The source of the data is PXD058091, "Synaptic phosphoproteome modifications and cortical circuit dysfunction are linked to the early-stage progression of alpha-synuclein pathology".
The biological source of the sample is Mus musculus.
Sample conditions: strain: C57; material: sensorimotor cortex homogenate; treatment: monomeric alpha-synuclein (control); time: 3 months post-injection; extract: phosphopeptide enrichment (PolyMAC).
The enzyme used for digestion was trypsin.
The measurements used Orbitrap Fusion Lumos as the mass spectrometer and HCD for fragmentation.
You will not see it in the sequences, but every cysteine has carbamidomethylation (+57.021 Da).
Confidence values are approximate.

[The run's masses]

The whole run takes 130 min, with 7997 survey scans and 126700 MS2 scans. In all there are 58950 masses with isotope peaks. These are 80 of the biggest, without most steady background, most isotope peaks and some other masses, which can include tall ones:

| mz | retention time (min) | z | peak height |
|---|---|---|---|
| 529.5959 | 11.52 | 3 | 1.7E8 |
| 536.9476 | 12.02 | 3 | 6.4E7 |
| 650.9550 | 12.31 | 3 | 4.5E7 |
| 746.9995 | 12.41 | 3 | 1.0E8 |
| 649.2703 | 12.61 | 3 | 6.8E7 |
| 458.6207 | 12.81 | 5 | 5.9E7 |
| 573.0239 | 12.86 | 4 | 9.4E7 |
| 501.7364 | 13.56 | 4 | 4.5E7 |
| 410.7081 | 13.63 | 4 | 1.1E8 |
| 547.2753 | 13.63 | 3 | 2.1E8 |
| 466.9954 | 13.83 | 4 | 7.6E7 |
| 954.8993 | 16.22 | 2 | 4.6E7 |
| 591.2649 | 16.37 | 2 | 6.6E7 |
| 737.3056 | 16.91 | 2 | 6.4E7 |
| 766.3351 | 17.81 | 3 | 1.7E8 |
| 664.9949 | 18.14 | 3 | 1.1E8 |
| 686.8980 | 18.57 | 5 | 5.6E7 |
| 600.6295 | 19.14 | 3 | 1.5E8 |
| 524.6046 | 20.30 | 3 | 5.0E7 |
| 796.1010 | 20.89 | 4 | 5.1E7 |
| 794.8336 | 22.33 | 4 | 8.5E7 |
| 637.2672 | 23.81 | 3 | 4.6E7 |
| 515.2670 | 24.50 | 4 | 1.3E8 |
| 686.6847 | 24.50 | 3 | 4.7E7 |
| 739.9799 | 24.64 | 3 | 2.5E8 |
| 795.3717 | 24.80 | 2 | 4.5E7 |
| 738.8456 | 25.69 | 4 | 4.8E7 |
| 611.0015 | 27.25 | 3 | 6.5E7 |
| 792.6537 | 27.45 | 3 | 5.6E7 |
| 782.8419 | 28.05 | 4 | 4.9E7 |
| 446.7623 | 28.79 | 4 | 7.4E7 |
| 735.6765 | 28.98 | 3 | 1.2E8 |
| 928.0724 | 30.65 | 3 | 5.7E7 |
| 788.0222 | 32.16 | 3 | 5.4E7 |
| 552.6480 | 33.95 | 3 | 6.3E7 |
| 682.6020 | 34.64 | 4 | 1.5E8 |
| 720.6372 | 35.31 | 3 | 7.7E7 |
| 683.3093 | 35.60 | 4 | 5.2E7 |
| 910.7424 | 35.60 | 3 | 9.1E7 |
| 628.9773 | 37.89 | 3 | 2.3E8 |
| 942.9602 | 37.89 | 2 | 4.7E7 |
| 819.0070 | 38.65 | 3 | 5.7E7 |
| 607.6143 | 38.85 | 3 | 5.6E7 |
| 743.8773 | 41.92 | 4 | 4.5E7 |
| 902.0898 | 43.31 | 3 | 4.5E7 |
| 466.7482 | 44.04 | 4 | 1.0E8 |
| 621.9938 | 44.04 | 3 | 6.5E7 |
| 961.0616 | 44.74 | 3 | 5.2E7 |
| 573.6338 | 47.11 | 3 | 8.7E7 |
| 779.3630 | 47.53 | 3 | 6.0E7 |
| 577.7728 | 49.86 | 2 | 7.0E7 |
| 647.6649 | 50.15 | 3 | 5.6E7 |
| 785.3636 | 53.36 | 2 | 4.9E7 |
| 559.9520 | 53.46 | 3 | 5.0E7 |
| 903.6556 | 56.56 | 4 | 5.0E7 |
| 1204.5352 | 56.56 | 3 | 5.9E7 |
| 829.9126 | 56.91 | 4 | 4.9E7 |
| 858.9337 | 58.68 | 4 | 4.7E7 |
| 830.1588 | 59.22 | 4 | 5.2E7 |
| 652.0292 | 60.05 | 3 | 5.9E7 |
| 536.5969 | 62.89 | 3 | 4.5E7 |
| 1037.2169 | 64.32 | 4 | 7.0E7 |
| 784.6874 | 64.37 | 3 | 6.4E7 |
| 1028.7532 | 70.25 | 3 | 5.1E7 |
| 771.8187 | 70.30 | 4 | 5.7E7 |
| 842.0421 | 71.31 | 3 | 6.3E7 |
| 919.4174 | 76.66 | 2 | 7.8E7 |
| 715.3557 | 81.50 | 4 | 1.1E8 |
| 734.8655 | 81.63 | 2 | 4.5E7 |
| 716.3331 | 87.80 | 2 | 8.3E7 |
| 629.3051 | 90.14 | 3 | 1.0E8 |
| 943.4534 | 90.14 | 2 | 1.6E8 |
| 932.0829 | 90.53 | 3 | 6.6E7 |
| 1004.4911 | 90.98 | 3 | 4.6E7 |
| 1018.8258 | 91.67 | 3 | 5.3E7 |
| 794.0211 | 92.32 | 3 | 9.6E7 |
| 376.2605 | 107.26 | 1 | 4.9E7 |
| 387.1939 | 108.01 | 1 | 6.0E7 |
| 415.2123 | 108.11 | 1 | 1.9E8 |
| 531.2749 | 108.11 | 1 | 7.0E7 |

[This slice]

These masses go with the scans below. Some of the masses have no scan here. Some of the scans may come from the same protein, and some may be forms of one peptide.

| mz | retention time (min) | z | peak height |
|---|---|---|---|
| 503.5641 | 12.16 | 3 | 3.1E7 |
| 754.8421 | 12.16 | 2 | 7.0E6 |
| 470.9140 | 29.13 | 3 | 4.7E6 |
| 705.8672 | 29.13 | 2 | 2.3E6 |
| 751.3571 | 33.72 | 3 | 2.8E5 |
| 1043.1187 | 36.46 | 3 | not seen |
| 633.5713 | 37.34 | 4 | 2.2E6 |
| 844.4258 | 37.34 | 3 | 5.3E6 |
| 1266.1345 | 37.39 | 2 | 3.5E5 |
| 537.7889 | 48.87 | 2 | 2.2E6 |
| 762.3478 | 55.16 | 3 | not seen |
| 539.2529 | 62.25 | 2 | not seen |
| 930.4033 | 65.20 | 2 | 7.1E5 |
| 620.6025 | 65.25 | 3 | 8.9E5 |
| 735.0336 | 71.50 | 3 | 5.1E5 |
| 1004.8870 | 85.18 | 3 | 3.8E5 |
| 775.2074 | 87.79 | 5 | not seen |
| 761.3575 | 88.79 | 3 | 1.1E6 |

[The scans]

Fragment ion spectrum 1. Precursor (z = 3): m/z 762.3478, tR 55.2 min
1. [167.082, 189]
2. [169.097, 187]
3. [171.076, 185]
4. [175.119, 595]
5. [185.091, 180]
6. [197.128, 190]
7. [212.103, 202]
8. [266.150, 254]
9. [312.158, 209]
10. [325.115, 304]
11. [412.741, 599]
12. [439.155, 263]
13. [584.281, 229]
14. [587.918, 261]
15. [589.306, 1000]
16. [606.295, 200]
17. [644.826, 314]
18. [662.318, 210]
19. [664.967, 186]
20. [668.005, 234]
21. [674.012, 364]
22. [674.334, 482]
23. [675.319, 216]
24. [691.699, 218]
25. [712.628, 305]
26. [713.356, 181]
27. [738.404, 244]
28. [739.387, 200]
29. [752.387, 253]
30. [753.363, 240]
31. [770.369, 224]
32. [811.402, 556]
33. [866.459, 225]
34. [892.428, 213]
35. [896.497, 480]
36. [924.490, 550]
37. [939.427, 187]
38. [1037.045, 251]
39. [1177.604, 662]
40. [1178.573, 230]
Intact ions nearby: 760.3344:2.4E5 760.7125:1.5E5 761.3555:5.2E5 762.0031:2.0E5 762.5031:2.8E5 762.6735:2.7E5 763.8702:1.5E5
Assignment: [Gln->pyro-Glu]-QSLS[Phospho]SADNLEPDVQGHQVAAR
Confidence: 45%
Not ruled out: [Gln->pyro-Glu]-QSLSS[Phospho]ADNLEPDVQGHQVAAR, probability 30%; [Gln->pyro-Glu]-QS[Phospho]LSSADNLEPDVQGHQVAAR, probability 10%
From: Brefeldin A-inhibited guanine nucleotide-exchange protein 2 (Arfgef2, A2A5R2)
Assigned peaks (best match): {"589.31": "y_11++", "1177.60": "y_11", "175.12": "y_1", "644.83": "y_12-H2O++", "439.16": "internal LS[Phospho]SA", "738.40": "y_7", "866.46": "y_8", "312.16": "b_3", "171.08": "a_2"}

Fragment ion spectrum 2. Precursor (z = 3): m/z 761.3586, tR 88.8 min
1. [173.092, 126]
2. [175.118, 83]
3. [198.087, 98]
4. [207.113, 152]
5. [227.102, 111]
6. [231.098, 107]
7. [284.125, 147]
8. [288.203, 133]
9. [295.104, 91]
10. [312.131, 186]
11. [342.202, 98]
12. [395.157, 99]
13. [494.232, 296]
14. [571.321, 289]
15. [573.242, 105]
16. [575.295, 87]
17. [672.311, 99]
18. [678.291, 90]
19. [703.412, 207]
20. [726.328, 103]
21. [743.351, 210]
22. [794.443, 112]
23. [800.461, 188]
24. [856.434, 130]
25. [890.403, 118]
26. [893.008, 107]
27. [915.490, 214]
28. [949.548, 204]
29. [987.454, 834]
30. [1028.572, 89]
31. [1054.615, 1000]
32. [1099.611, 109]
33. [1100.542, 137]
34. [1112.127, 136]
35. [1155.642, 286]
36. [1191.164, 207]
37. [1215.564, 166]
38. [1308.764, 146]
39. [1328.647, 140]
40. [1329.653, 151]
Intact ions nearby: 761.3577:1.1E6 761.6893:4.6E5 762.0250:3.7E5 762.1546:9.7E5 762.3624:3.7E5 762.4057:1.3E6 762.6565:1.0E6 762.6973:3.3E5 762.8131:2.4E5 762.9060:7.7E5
Assignment: S[Phospho]QNNFVAILDLPEGEHQYK
Confidence: 99%
From: 5'-AMP-activated protein kinase subunit beta-1 (Prkab1, Q9R078)
Assigned peaks: {"987.45": "y_8", "494.23": "y_8++", "743.35": "b_7-H3PO4", "312.13": "b_3-H3PO4", "1215.56": "y_10", "1329.65": "y_11 M+1", "284.13": "internal PEG", "1328.65": "y_11", "1100.54": "y_9", "856.43": "b_8-H3PO4", "890.40": "y_7", "573.24": "b_5-H3PO4", "672.31": "b_6-H3PO4", "198.09": "b_2-H3PO4", "342.20": "internal ILD", "575.30": "y_4"}
Apparently also in the isolation window: EATESFASDPILYRPVAVALDTKGPEIR [z=4] - y_1 175.12, y_2 288.20, y_5 571.32, y_7 800.46, y_8 915.49, y_9 1028.57, y_10 1099.61

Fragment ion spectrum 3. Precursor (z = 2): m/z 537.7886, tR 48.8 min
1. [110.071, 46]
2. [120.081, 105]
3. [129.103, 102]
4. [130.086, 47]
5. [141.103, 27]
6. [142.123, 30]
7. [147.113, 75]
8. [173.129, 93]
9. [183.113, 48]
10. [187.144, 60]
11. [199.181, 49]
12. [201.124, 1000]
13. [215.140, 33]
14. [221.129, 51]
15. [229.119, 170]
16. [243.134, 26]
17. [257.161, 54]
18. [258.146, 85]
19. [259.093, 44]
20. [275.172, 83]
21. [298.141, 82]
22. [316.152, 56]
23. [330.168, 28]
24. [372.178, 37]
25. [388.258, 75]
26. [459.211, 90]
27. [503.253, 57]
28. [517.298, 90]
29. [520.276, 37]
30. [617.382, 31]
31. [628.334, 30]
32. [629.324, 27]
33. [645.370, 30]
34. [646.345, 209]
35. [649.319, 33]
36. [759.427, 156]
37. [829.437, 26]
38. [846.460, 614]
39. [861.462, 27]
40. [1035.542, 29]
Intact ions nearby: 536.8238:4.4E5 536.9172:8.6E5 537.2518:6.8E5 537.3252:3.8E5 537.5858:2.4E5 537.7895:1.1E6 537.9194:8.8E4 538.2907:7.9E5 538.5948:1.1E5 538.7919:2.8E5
Assignment: DLSLEEIQK
Confidence: 99%
From: Stathmin (Stmn1, P54227) (or a close relative)
Assigned peaks: {"201.12": "a_2", "846.46": "y_7", "646.35": "y_5", "229.12": "b_2", "759.43": "y_6", "129.10": "y_1-H2O", "517.30": "y_4", "459.21": "internal SLEE", "258.15": "y_2-NH3", "275.17": "y_2", "298.14": "b_3-H2O", "388.26": "y_3", "147.11": "y_1", "316.15": "b_3", "257.16": "y_2-H2O", "130.09": "y_1-NH3", "259.09": "internal EE", "372.18": "internal LEE", "215.14": "internal LE-CO", "628.33": "y_5-H2O", "330.17": "internal SLE", "829.44": "y_7-NH3", "243.13": "internal LE"}

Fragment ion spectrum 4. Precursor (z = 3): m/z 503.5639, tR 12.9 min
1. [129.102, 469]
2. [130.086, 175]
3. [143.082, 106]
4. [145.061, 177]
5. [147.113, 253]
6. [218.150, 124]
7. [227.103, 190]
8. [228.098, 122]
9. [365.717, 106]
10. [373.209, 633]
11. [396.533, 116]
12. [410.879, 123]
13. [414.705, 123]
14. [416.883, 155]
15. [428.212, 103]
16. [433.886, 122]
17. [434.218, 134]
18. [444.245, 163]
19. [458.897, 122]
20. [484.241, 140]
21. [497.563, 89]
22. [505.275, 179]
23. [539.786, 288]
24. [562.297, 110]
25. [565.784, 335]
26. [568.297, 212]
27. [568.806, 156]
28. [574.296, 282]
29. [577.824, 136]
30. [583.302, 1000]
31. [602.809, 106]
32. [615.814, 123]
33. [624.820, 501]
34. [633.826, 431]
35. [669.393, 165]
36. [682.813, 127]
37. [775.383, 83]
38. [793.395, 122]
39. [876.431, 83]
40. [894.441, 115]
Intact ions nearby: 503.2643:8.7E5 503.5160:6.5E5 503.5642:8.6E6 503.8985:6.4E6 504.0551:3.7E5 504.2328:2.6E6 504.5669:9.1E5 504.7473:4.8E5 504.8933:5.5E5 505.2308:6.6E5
Assignment: GSTSS[Phospho]TRLHEPEK
Confidence: 90%
From: Tyrosine-protein phosphatase non-receptor type substrate 1 (Sirpa, P97797)
Assigned peaks: {"583.30": "y_10-H3PO4++", "373.21": "y_3", "129.10": "y_1-H2O", "633.83": "y_11-H3PO4++", "539.79": "y_9-H3PO4++", "147.11": "y_1", "227.10": "internal EP", "505.28": "y_8++", "145.06": "b_2", "130.09": "y_1-NH3", "484.24": "y_4-H2O", "682.81": "y_11++", "228.10": "b_3-H2O", "497.56": "precursor-H2O+++"}

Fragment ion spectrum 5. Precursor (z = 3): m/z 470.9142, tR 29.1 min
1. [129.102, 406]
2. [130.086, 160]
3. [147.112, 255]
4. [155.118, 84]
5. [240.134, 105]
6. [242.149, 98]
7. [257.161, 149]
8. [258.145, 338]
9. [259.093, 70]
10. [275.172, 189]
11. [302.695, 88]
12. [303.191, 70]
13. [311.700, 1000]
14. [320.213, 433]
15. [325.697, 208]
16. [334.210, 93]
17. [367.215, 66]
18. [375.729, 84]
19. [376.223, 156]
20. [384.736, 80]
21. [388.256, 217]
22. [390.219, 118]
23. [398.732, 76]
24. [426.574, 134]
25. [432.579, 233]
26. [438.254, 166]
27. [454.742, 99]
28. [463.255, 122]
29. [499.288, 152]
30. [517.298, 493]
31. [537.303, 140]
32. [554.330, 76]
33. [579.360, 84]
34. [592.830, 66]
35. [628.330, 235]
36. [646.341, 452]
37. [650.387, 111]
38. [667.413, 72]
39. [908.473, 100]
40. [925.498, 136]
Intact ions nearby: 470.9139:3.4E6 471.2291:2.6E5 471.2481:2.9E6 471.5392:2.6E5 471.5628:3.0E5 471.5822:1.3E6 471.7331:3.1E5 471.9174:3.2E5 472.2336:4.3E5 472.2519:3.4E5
Against scan 3, this peptide measures about 336.16 Da heavier. Recurring here: scan 3's y_1, y_2, y_3, y_4 and y_5.
Assignment: KKDLS[Phospho]LEEIQK
Confidence: 99%
From: Stathmin (Stmn1, P54227) (or a close relative)
Assigned peaks: {"517.30": "y_4", "646.34": "y_5", "129.10": "b_2++", "258.15": "y_2-NH3", "147.11": "y_1", "628.33": "y_5-H2O", "388.26": "y_3", "275.17": "y_2", "438.25": "precursor-H3PO4+++", "130.09": "y_1-NH3", "499.29": "y_4-H2O", "257.16": "y_2-H2O", "925.50": "b_8-H3PO4", "463.26": "b_8-H3PO4++", "242.15": "internal IQ", "334.21": "b_6-H3PO4++", "398.73": "b_7-H3PO4++", "554.33": "b_5-H3PO4", "667.41": "b_6-H3PO4", "259.09": "internal EE", "592.83": "y_10-H3PO4++"}

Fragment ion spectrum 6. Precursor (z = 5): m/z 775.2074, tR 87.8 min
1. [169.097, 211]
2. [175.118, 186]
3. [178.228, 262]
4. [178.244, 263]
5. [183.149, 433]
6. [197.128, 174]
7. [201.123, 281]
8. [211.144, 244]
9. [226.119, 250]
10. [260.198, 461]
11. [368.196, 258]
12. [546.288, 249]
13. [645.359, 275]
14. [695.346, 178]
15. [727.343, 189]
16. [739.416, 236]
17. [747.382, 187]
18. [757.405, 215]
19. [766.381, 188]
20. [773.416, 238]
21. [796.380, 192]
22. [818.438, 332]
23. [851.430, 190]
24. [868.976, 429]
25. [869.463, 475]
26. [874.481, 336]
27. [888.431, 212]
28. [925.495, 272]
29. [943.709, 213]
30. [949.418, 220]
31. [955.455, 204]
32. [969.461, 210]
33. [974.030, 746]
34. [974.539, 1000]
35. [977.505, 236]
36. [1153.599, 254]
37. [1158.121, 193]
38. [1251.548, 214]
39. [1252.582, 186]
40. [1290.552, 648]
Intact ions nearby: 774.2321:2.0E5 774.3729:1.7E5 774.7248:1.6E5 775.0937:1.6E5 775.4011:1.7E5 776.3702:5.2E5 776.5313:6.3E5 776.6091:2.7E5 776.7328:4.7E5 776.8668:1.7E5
Assignment: LPPPPDQLS[Phospho]PEPPLPAAQPLTSASTLTRPEVPQPPR
Confidence: 90%
From: Coiled-coil and C2 domain-containing protein 1A (Cc2d1a, Q8K1A6)
Assigned peaks: {"974.54": "y_18++ M+1", "974.03": "y_18++", "183.15": "a_2", "868.98": "y_16++", "874.48": "y_25+++", "818.44": "y_15++", "645.36": "y_11++", "925.50": "y_17++", "1153.60": "b_11-H3PO4", "211.14": "b_2", "739.42": "y_13++", "1251.55": "b_11", "175.12": "y_1"}

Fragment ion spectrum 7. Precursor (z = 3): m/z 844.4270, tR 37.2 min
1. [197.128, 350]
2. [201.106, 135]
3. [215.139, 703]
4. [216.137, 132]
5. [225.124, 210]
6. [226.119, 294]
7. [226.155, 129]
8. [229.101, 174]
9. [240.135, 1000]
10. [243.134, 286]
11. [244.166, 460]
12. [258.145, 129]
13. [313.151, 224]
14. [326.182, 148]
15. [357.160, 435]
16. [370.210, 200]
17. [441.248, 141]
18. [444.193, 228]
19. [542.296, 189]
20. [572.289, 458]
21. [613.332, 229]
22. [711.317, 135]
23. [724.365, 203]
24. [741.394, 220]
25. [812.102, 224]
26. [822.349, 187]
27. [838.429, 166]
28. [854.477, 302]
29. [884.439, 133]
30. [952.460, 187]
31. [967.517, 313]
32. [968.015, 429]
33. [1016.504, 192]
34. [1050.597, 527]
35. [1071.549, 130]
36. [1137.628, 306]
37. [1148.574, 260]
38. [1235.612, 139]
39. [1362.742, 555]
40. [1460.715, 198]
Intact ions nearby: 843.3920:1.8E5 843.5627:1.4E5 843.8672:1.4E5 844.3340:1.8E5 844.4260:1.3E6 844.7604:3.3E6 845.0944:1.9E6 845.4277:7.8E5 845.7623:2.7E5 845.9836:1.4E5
Assignment: ELEKPMQSKPQSPVIQATAGS[Phospho]PK
Confidence: 99%
From: Brefeldin A-inhibited guanine nucleotide-exchange protein 2 (Arfgef2, A2A5R2)
Assigned peaks: {"240.14": "internal EK-H2O", "215.14": "a_2", "1362.74": "y_14-H3PO4", "1050.60": "y_11-H3PO4", "244.17": "y_2", "572.29": "internal PMQSK", "357.16": "internal PMQ", "968.02": "y_19-H3PO4++ M+1", "197.13": "internal PV", "967.52": "y_19-H3PO4++", "1137.63": "y_12-H3PO4", "854.48": "y_9-H3PO4", "226.12": "internal PQ", "243.13": "b_2", "1148.57": "y_11", "613.33": "y_7-H3PO4", "444.19": "internal PMQS", "313.15": "internal PQS", "741.39": "y_8-H3PO4", "225.12": "b_2-H2O", "370.21": "y_4-H3PO4", "1460.72": "y_14", "1016.50": "y_19++", "542.30": "y_6-H3PO4", "822.35": "y_8-NH3", "952.46": "y_9", "229.10": "internal PM", "838.43": "y_16++", "441.25": "y_5-H3PO4", "1235.61": "y_12", "201.11": "internal PM-CO", "711.32": "y_7", "216.14": "internal SK", "1071.55": "b_9", "226.16": "y_2-H2O", "258.15": "internal EK"}

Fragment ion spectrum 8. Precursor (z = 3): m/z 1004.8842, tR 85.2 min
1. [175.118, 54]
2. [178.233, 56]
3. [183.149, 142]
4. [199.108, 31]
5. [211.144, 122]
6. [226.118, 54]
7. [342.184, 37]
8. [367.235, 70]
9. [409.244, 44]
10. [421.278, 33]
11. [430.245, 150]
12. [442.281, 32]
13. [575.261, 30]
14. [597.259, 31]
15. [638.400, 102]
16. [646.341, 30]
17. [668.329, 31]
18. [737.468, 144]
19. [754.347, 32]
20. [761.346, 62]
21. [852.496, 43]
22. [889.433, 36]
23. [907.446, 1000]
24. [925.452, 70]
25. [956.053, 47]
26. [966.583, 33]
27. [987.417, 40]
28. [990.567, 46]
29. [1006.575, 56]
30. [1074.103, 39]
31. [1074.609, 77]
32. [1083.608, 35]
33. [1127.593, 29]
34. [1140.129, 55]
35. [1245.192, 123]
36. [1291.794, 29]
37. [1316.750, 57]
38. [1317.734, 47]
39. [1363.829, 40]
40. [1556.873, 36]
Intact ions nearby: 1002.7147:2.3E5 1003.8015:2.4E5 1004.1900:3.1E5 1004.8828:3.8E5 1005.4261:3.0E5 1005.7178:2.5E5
Assignment: SKPIPIMPAS[Phospho]PQKGHAVNLLDVPVPVAR at M+1
Confidence: 75%
Not ruled out: S[Phospho]KPIPIMPASPQ[Deamidated]KGHAVNLLDVPVPVAR, probability 5%; S[Phospho]KPIPIMPASPQKGHAVNLLDVPVPVAR at M+1, probability 5%
From: Dynamin-1-like protein (Dnm1l, Q8K1M6)
Assigned peaks (best match): {"737.47": "y_7", "638.40": "y_6", "1074.61": "y_21-H3PO4++ M+1", "175.12": "y_1", "409.24": "b_4-NH3", "852.50": "y_8", "1074.10": "y_21-H3PO4++", "1556.87": "y_15", "442.28": "y_4", "199.11": "b_2-NH3", "1291.79": "y_12"}

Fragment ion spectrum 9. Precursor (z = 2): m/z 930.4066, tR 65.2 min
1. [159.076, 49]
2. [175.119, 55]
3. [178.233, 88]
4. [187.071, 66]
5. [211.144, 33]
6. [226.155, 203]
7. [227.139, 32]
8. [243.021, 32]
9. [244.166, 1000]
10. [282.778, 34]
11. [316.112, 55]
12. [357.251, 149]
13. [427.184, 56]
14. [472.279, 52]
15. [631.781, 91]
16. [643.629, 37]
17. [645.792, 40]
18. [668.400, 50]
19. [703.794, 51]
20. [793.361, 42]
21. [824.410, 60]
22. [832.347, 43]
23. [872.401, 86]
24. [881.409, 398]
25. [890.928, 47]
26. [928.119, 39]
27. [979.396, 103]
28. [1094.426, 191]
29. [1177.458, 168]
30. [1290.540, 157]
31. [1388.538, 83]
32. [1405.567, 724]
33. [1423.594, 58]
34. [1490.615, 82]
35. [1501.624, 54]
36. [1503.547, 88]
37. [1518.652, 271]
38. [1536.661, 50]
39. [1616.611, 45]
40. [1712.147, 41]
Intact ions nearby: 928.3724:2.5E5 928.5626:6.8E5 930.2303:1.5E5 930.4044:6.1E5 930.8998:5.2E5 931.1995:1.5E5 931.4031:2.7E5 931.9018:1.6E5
Assignment: DAEMDRNFDT[Phospho]LDLPK
Confidence: 90%
From: Splicing regulator ARVCF (Arvcf, P98203)
Assigned peaks: {"244.17": "y_2", "1405.57": "b_12-H3PO4", "881.41": "y_7", "1518.65": "b_13-H3PO4", "226.16": "y_2-H2O", "1094.43": "b_9", "1177.46": "b_10-H3PO4", "1290.54": "b_11-H3PO4", "357.25": "y_3", "979.40": "b_8", "1503.55": "b_12", "1388.54": "b_11", "187.07": "b_2", "316.11": "b_3", "472.28": "y_4", "668.40": "y_6-H3PO4", "159.08": "a_2", "1616.61": "b_13", "211.14": "internal LP", "227.14": "y_2-NH3"}

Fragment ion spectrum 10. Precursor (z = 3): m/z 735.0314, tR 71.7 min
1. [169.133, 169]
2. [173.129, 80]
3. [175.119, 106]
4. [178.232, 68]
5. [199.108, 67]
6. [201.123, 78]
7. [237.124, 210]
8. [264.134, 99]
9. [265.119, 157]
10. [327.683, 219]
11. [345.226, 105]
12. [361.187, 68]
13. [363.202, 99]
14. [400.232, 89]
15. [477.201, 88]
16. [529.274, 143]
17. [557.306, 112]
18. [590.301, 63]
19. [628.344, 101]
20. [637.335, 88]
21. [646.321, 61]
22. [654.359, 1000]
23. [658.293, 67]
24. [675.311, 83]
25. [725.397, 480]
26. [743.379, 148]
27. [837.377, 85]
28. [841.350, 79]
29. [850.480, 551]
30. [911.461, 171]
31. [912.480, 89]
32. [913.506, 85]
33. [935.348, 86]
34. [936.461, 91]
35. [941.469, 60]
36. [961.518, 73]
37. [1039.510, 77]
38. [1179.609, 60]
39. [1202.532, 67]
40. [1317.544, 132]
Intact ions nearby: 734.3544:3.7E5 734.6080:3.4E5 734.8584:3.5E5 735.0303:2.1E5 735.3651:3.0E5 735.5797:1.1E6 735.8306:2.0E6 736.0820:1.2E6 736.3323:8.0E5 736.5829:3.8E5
Assignment: S[Phospho]LLGRSLELN[Deamidated]GAGEPVEGAPR
Confidence: 75%
Not ruled out: SLLGRS[Phospho]LELNGAGEPVEGAPR at M+1, probability 10%; S[Phospho]LLGRSLELNGAGEPVEGAPR at M+1, probability 5%
From: Striatin-4 (Strn4, P58404)
Assigned peaks (best match): {"725.40": "y_7", "911.46": "y_9", "529.27": "y_5", "175.12": "y_1", "628.34": "y_6", "363.20": "y_7++", "936.46": "b_8", "400.23": "y_4"}

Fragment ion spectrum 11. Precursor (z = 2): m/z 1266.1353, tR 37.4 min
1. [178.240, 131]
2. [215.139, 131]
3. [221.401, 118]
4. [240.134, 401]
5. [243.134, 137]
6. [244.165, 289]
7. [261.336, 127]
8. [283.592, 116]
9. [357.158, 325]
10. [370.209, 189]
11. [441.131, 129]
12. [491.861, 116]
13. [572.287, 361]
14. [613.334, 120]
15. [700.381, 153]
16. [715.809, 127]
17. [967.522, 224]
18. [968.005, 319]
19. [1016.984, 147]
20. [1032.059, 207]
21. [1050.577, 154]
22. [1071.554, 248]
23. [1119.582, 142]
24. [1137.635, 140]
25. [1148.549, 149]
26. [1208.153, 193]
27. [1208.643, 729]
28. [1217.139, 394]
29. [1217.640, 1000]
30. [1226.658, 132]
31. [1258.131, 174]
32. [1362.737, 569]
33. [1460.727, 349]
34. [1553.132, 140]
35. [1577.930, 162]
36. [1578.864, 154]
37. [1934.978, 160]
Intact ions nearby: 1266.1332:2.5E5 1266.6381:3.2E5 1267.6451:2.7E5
Same neutral mass as scan 7, at another charge and at about the same time. The peaks in common include scan 7's b_2, b_9, y_2, y_11 and y_14.
Assignment: ELEKPMQSKPQSPVIQATAGS[Phospho]PK
Confidence: 85%
From: Brefeldin A-inhibited guanine nucleotide-exchange protein 2 (Arfgef2, A2A5R2)
Assigned peaks: {"1217.64": "precursor-H3PO4++ M+1", "1362.74": "y_14-H3PO4", "1217.14": "precursor-H3PO4++", "572.29": "internal PMQSK", "1460.73": "y_14", "357.16": "internal PMQ", "244.17": "y_2", "1071.55": "b_9", "967.52": "y_19-H3PO4++", "370.21": "y_4-H3PO4", "1934.98": "y_18", "1050.58": "y_11-H3PO4", "1148.55": "y_11", "1137.64": "y_12-H3PO4", "243.13": "b_2", "215.14": "a_2", "613.33": "y_7-H3PO4"}

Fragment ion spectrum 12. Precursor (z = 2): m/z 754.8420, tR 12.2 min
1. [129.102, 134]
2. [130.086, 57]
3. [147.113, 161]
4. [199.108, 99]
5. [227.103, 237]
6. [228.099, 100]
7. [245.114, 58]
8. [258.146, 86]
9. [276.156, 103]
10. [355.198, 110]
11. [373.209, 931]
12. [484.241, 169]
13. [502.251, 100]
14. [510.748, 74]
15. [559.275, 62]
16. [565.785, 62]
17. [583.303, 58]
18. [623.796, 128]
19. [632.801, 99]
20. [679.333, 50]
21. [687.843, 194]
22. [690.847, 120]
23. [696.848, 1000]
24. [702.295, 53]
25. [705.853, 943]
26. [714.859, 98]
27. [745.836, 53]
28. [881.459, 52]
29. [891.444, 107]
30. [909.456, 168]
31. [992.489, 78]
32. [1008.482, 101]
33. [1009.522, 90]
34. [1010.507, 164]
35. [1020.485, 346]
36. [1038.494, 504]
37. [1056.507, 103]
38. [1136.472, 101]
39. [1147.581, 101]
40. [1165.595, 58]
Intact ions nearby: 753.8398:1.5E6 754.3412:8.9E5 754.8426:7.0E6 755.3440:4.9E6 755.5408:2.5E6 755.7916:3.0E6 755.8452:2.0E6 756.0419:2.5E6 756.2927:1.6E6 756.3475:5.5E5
Assignment: GSTSS[Phospho]TRLHEPEK
Confidence: 40%
Not ruled out: GSTS[Phospho]STRLHEPEK, probability 25%; GSTSST[Phospho]RLHEPEK, probability 20%
From: Tyrosine-protein phosphatase non-receptor type substrate 1 (Sirpa, P97797)
Assigned peaks (best match): {"705.85": "precursor-H3PO4++", "373.21": "y_3", "1038.49": "b_10-H3PO4", "227.10": "internal EP", "484.24": "y_4-H2O", "909.46": "b_9-H3PO4", "147.11": "y_1", "129.10": "y_1-H2O", "355.20": "y_3-H2O", "276.16": "y_2", "1136.47": "b_10", "228.10": "b_3-H2O", "502.25": "y_4", "199.11": "internal EP-CO", "632.80": "b_12-H3PO4++", "258.15": "y_2-H2O", "1165.60": "y_10-H3PO4", "583.30": "y_10-H3PO4++", "130.09": "y_1-NH3", "745.84": "precursor-H2O++"}

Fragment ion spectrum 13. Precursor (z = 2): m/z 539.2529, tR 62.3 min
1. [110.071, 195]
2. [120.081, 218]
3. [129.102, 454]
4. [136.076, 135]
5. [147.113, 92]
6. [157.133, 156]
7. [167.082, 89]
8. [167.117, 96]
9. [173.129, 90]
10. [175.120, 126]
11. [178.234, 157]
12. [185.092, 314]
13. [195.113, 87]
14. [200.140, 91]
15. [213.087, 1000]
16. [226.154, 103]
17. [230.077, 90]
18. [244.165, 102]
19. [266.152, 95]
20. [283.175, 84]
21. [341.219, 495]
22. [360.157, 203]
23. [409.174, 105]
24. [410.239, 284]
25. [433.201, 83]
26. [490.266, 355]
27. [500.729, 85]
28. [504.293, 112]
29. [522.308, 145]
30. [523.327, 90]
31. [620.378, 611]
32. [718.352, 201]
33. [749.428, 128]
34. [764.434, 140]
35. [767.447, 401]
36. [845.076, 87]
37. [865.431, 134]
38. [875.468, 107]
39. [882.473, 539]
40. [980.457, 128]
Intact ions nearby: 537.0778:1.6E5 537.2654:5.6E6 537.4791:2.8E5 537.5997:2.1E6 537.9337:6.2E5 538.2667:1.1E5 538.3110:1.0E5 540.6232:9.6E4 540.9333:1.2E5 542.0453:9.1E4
Assignment: PDFPLS[Phospho]PPK
Confidence: 99%
From: Stathmin (Stmn1, P54227)
Assigned peaks: {"213.09": "b_2", "620.38": "y_6-H3PO4", "882.47": "y_8-H3PO4", "341.22": "y_3", "129.10": "y_1-H2O", "767.45": "y_7-H3PO4", "490.27": "precursor-H3PO4++", "185.09": "a_2", "410.24": "y_4-H3PO4", "120.08": "immonium F", "360.16": "b_3", "718.35": "y_6", "865.43": "y_7", "980.46": "y_8", "226.15": "y_2-H2O", "244.17": "y_2", "167.12": "internal PP-CO", "147.11": "y_1", "523.33": "y_5-H3PO4", "195.11": "internal PP"}

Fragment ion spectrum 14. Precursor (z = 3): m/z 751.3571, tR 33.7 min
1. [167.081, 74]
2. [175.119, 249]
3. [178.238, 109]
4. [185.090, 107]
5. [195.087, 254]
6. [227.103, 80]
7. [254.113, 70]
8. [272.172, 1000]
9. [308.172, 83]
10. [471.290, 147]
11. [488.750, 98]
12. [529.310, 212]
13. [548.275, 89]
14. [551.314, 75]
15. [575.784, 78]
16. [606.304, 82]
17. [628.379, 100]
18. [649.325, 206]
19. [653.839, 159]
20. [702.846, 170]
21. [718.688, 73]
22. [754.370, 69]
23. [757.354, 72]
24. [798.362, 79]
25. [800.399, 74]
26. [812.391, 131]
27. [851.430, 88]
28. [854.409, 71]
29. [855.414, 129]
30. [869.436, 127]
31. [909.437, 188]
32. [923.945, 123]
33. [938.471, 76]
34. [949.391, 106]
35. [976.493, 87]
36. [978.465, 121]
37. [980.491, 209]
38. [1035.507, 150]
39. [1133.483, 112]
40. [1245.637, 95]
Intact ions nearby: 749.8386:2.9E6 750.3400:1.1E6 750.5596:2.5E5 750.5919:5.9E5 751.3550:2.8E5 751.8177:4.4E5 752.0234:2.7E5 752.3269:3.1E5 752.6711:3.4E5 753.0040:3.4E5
Assignment: GHLSRPEAQSLS[Phospho]PYTTSANR
Confidence: 90%
Not ruled out: GHLSRPEAQS[Phospho]LSPYTTSANR, probability 5%
From: Metastasis-associated protein MTA2 (Mta2, Q9R190)
Assigned peaks (best match): {"195.09": "b_2", "175.12": "y_1", "980.49": "y_18-H3PO4++", "649.33": "y_6", "909.44": "y_8", "812.39": "y_7", "978.47": "y_9-H3PO4", "488.75": "b_9++", "1245.64": "b_12-H3PO4", "548.28": "y_5", "976.49": "b_9", "308.17": "b_3", "718.69": "precursor-H3PO4+++"}

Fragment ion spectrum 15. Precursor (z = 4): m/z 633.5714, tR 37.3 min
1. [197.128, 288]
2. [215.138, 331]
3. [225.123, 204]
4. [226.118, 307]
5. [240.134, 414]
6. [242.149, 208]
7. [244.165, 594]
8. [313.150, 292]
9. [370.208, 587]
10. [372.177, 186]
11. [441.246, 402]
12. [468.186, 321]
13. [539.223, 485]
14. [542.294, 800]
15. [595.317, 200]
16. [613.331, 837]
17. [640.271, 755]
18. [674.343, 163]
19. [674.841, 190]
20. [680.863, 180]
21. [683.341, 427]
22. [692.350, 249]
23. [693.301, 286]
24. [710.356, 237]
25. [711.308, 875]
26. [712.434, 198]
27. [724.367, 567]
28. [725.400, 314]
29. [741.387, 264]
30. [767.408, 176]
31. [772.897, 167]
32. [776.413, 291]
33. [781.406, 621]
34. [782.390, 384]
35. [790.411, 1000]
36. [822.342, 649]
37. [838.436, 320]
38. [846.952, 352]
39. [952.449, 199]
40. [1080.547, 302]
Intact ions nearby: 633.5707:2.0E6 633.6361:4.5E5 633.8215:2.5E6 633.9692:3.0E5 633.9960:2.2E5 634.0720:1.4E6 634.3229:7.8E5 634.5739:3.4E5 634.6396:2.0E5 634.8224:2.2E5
The same neutral mass as scan 7, at another charge and at about the same time. Shared peaks include scan 7's y_2, y_7 and y_9.
Assignment: ELEKPMQSKPQSPVIQATAGS[Phospho]PK
Confidence: 90%
From: Brefeldin A-inhibited guanine nucleotide-exchange protein 2 (Arfgef2, A2A5R2)
Assigned peaks: {"790.41": "b_14++", "711.31": "y_7", "613.33": "y_7-H3PO4", "542.29": "y_6-H3PO4", "640.27": "y_6", "822.34": "y_8-NH3", "781.41": "b_14-H2O++", "244.17": "y_2", "370.21": "y_4-H3PO4", "539.22": "y_5", "683.34": "b_12-H2O++", "441.25": "y_5-H3PO4", "846.95": "b_15++", "215.14": "a_2", "468.19": "y_4", "226.12": "internal PQ", "1080.55": "y_20++", "313.15": "internal PQS", "197.13": "internal PV", "693.30": "y_7-H2O", "741.39": "y_8-H3PO4", "692.35": "b_12++", "710.36": "b_6-H2O", "242.15": "internal IQ", "225.12": "b_2-H2O", "952.45": "y_9", "372.18": "b_3"}

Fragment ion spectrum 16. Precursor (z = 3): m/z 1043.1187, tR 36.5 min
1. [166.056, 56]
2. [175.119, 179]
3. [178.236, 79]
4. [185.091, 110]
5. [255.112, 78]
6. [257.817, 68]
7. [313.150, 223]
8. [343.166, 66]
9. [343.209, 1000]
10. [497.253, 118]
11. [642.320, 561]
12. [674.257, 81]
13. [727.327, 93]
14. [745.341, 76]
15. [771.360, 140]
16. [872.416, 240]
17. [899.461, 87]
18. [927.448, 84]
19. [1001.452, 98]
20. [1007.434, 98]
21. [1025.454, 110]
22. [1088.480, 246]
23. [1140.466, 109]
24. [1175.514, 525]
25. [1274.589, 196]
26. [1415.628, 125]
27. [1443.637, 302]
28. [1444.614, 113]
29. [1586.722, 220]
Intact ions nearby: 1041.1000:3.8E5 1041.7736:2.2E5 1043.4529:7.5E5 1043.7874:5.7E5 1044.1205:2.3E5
Assignment: RAASETES[Phospho]LDQGSEPSQVSSETEPSDPAR
Confidence: 50%
Not ruled out: RAAS[Phospho]ETESLDQGSEPSQVSSETEPSDPAR, probability 25%; RAASET[Phospho]ESLDQGSEPSQVSSETEPSDPAR, probability 10%
From: E3 ubiquitin-protein ligase HECW2 (Hecw2, Q6I6G8)
Assigned peaks (best match): {"343.21": "y_3", "642.32": "y_6", "1175.51": "y_11", "1443.64": "b_14-H3PO4", "1088.48": "y_10", "872.42": "y_8", "313.15": "y_6-NH3++", "1586.72": "y_15", "1274.59": "y_12", "175.12": "y_1", "771.36": "y_7", "497.25": "b_5-H2O", "185.09": "internal PS", "1140.47": "b_10", "1001.45": "y_9", "1007.43": "b_9-H2O", "727.33": "b_7-H2O", "927.45": "b_9-H3PO4", "745.34": "b_7"}

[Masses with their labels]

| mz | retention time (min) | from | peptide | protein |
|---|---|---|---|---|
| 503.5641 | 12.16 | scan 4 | GSTSS[Phospho]TRLHEPEK | Sirpa |
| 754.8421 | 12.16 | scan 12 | GSTSS[Phospho]TRLHEPEK (site uncertain) | Sirpa |
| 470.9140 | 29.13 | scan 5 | KKDLS[Phospho]LEEIQK | Stmn1 (or a close relative) |
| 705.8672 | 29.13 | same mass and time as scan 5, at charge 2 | KKDLS[Phospho]LEEIQK | Stmn1 (or a close relative) |
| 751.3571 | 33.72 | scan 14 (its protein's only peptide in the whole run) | GHLSRPEAQSLS[Phospho]PYTTSANR (site uncertain) | Mta2 (rests on one peptide) |
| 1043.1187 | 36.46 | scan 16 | RAASETES[Phospho]LDQGSEPSQVSSETEPSDPAR (site uncertain) | Hecw2 |
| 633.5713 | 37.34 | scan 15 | ELEKPMQSKPQSPVIQATAGS[Phospho]PK | Arfgef2 |
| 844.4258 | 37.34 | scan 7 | ELEKPMQSKPQSPVIQATAGS[Phospho]PK | Arfgef2 |
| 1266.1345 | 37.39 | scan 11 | ELEKPMQSKPQSPVIQATAGS[Phospho]PK | Arfgef2 |
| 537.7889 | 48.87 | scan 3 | DLSLEEIQK | Stmn1 (or a close relative) |
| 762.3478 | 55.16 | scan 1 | [Gln->pyro-Glu]-QSLS[Phospho]SADNLEPDVQGHQVAAR (site uncertain) | Arfgef2 |
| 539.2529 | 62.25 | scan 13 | PDFPLS[Phospho]PPK | Stmn1 |
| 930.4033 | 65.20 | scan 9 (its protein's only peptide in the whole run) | DAEMDRNFDT[Phospho]LDLPK | Arvcf (rests on one peptide) |
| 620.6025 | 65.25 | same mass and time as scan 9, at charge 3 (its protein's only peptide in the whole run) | DAEMDRNFDT[Phospho]LDLPK | Arvcf (rests on one peptide) |
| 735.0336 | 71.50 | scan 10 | S[Phospho]LLGRSLELN[Deamidated]GAGEPVEGAPR (modification uncertain) | Strn4 |
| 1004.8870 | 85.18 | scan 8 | SKPIPIMPAS[Phospho]PQKGHAVNLLDVPVPVAR at M+1 (modification uncertain) | Dnm1l |
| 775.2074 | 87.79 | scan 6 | LPPPPDQLS[Phospho]PEPPLPAAQPLTSASTLTRPEVPQPPR | Cc2d1a |
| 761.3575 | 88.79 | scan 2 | S[Phospho]QNNFVAILDLPEGEHQYK | Prkab1 |

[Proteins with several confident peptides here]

- Scans 1, 7, 11 and 15: 2 peptides of Brefeldin A-inhibited guanine nucleotide-exchange protein 2 (Arfgef2, A2A5R2). These scans cover residues 207-229 and 352-372 of its 1792 residues.
- Scans 3, 5 and 13: 3 peptides of Stathmin (Stmn1, P54227). These scans cover residues 33-52 of its 149 residues. 2 of the peptides could also come from a close relative.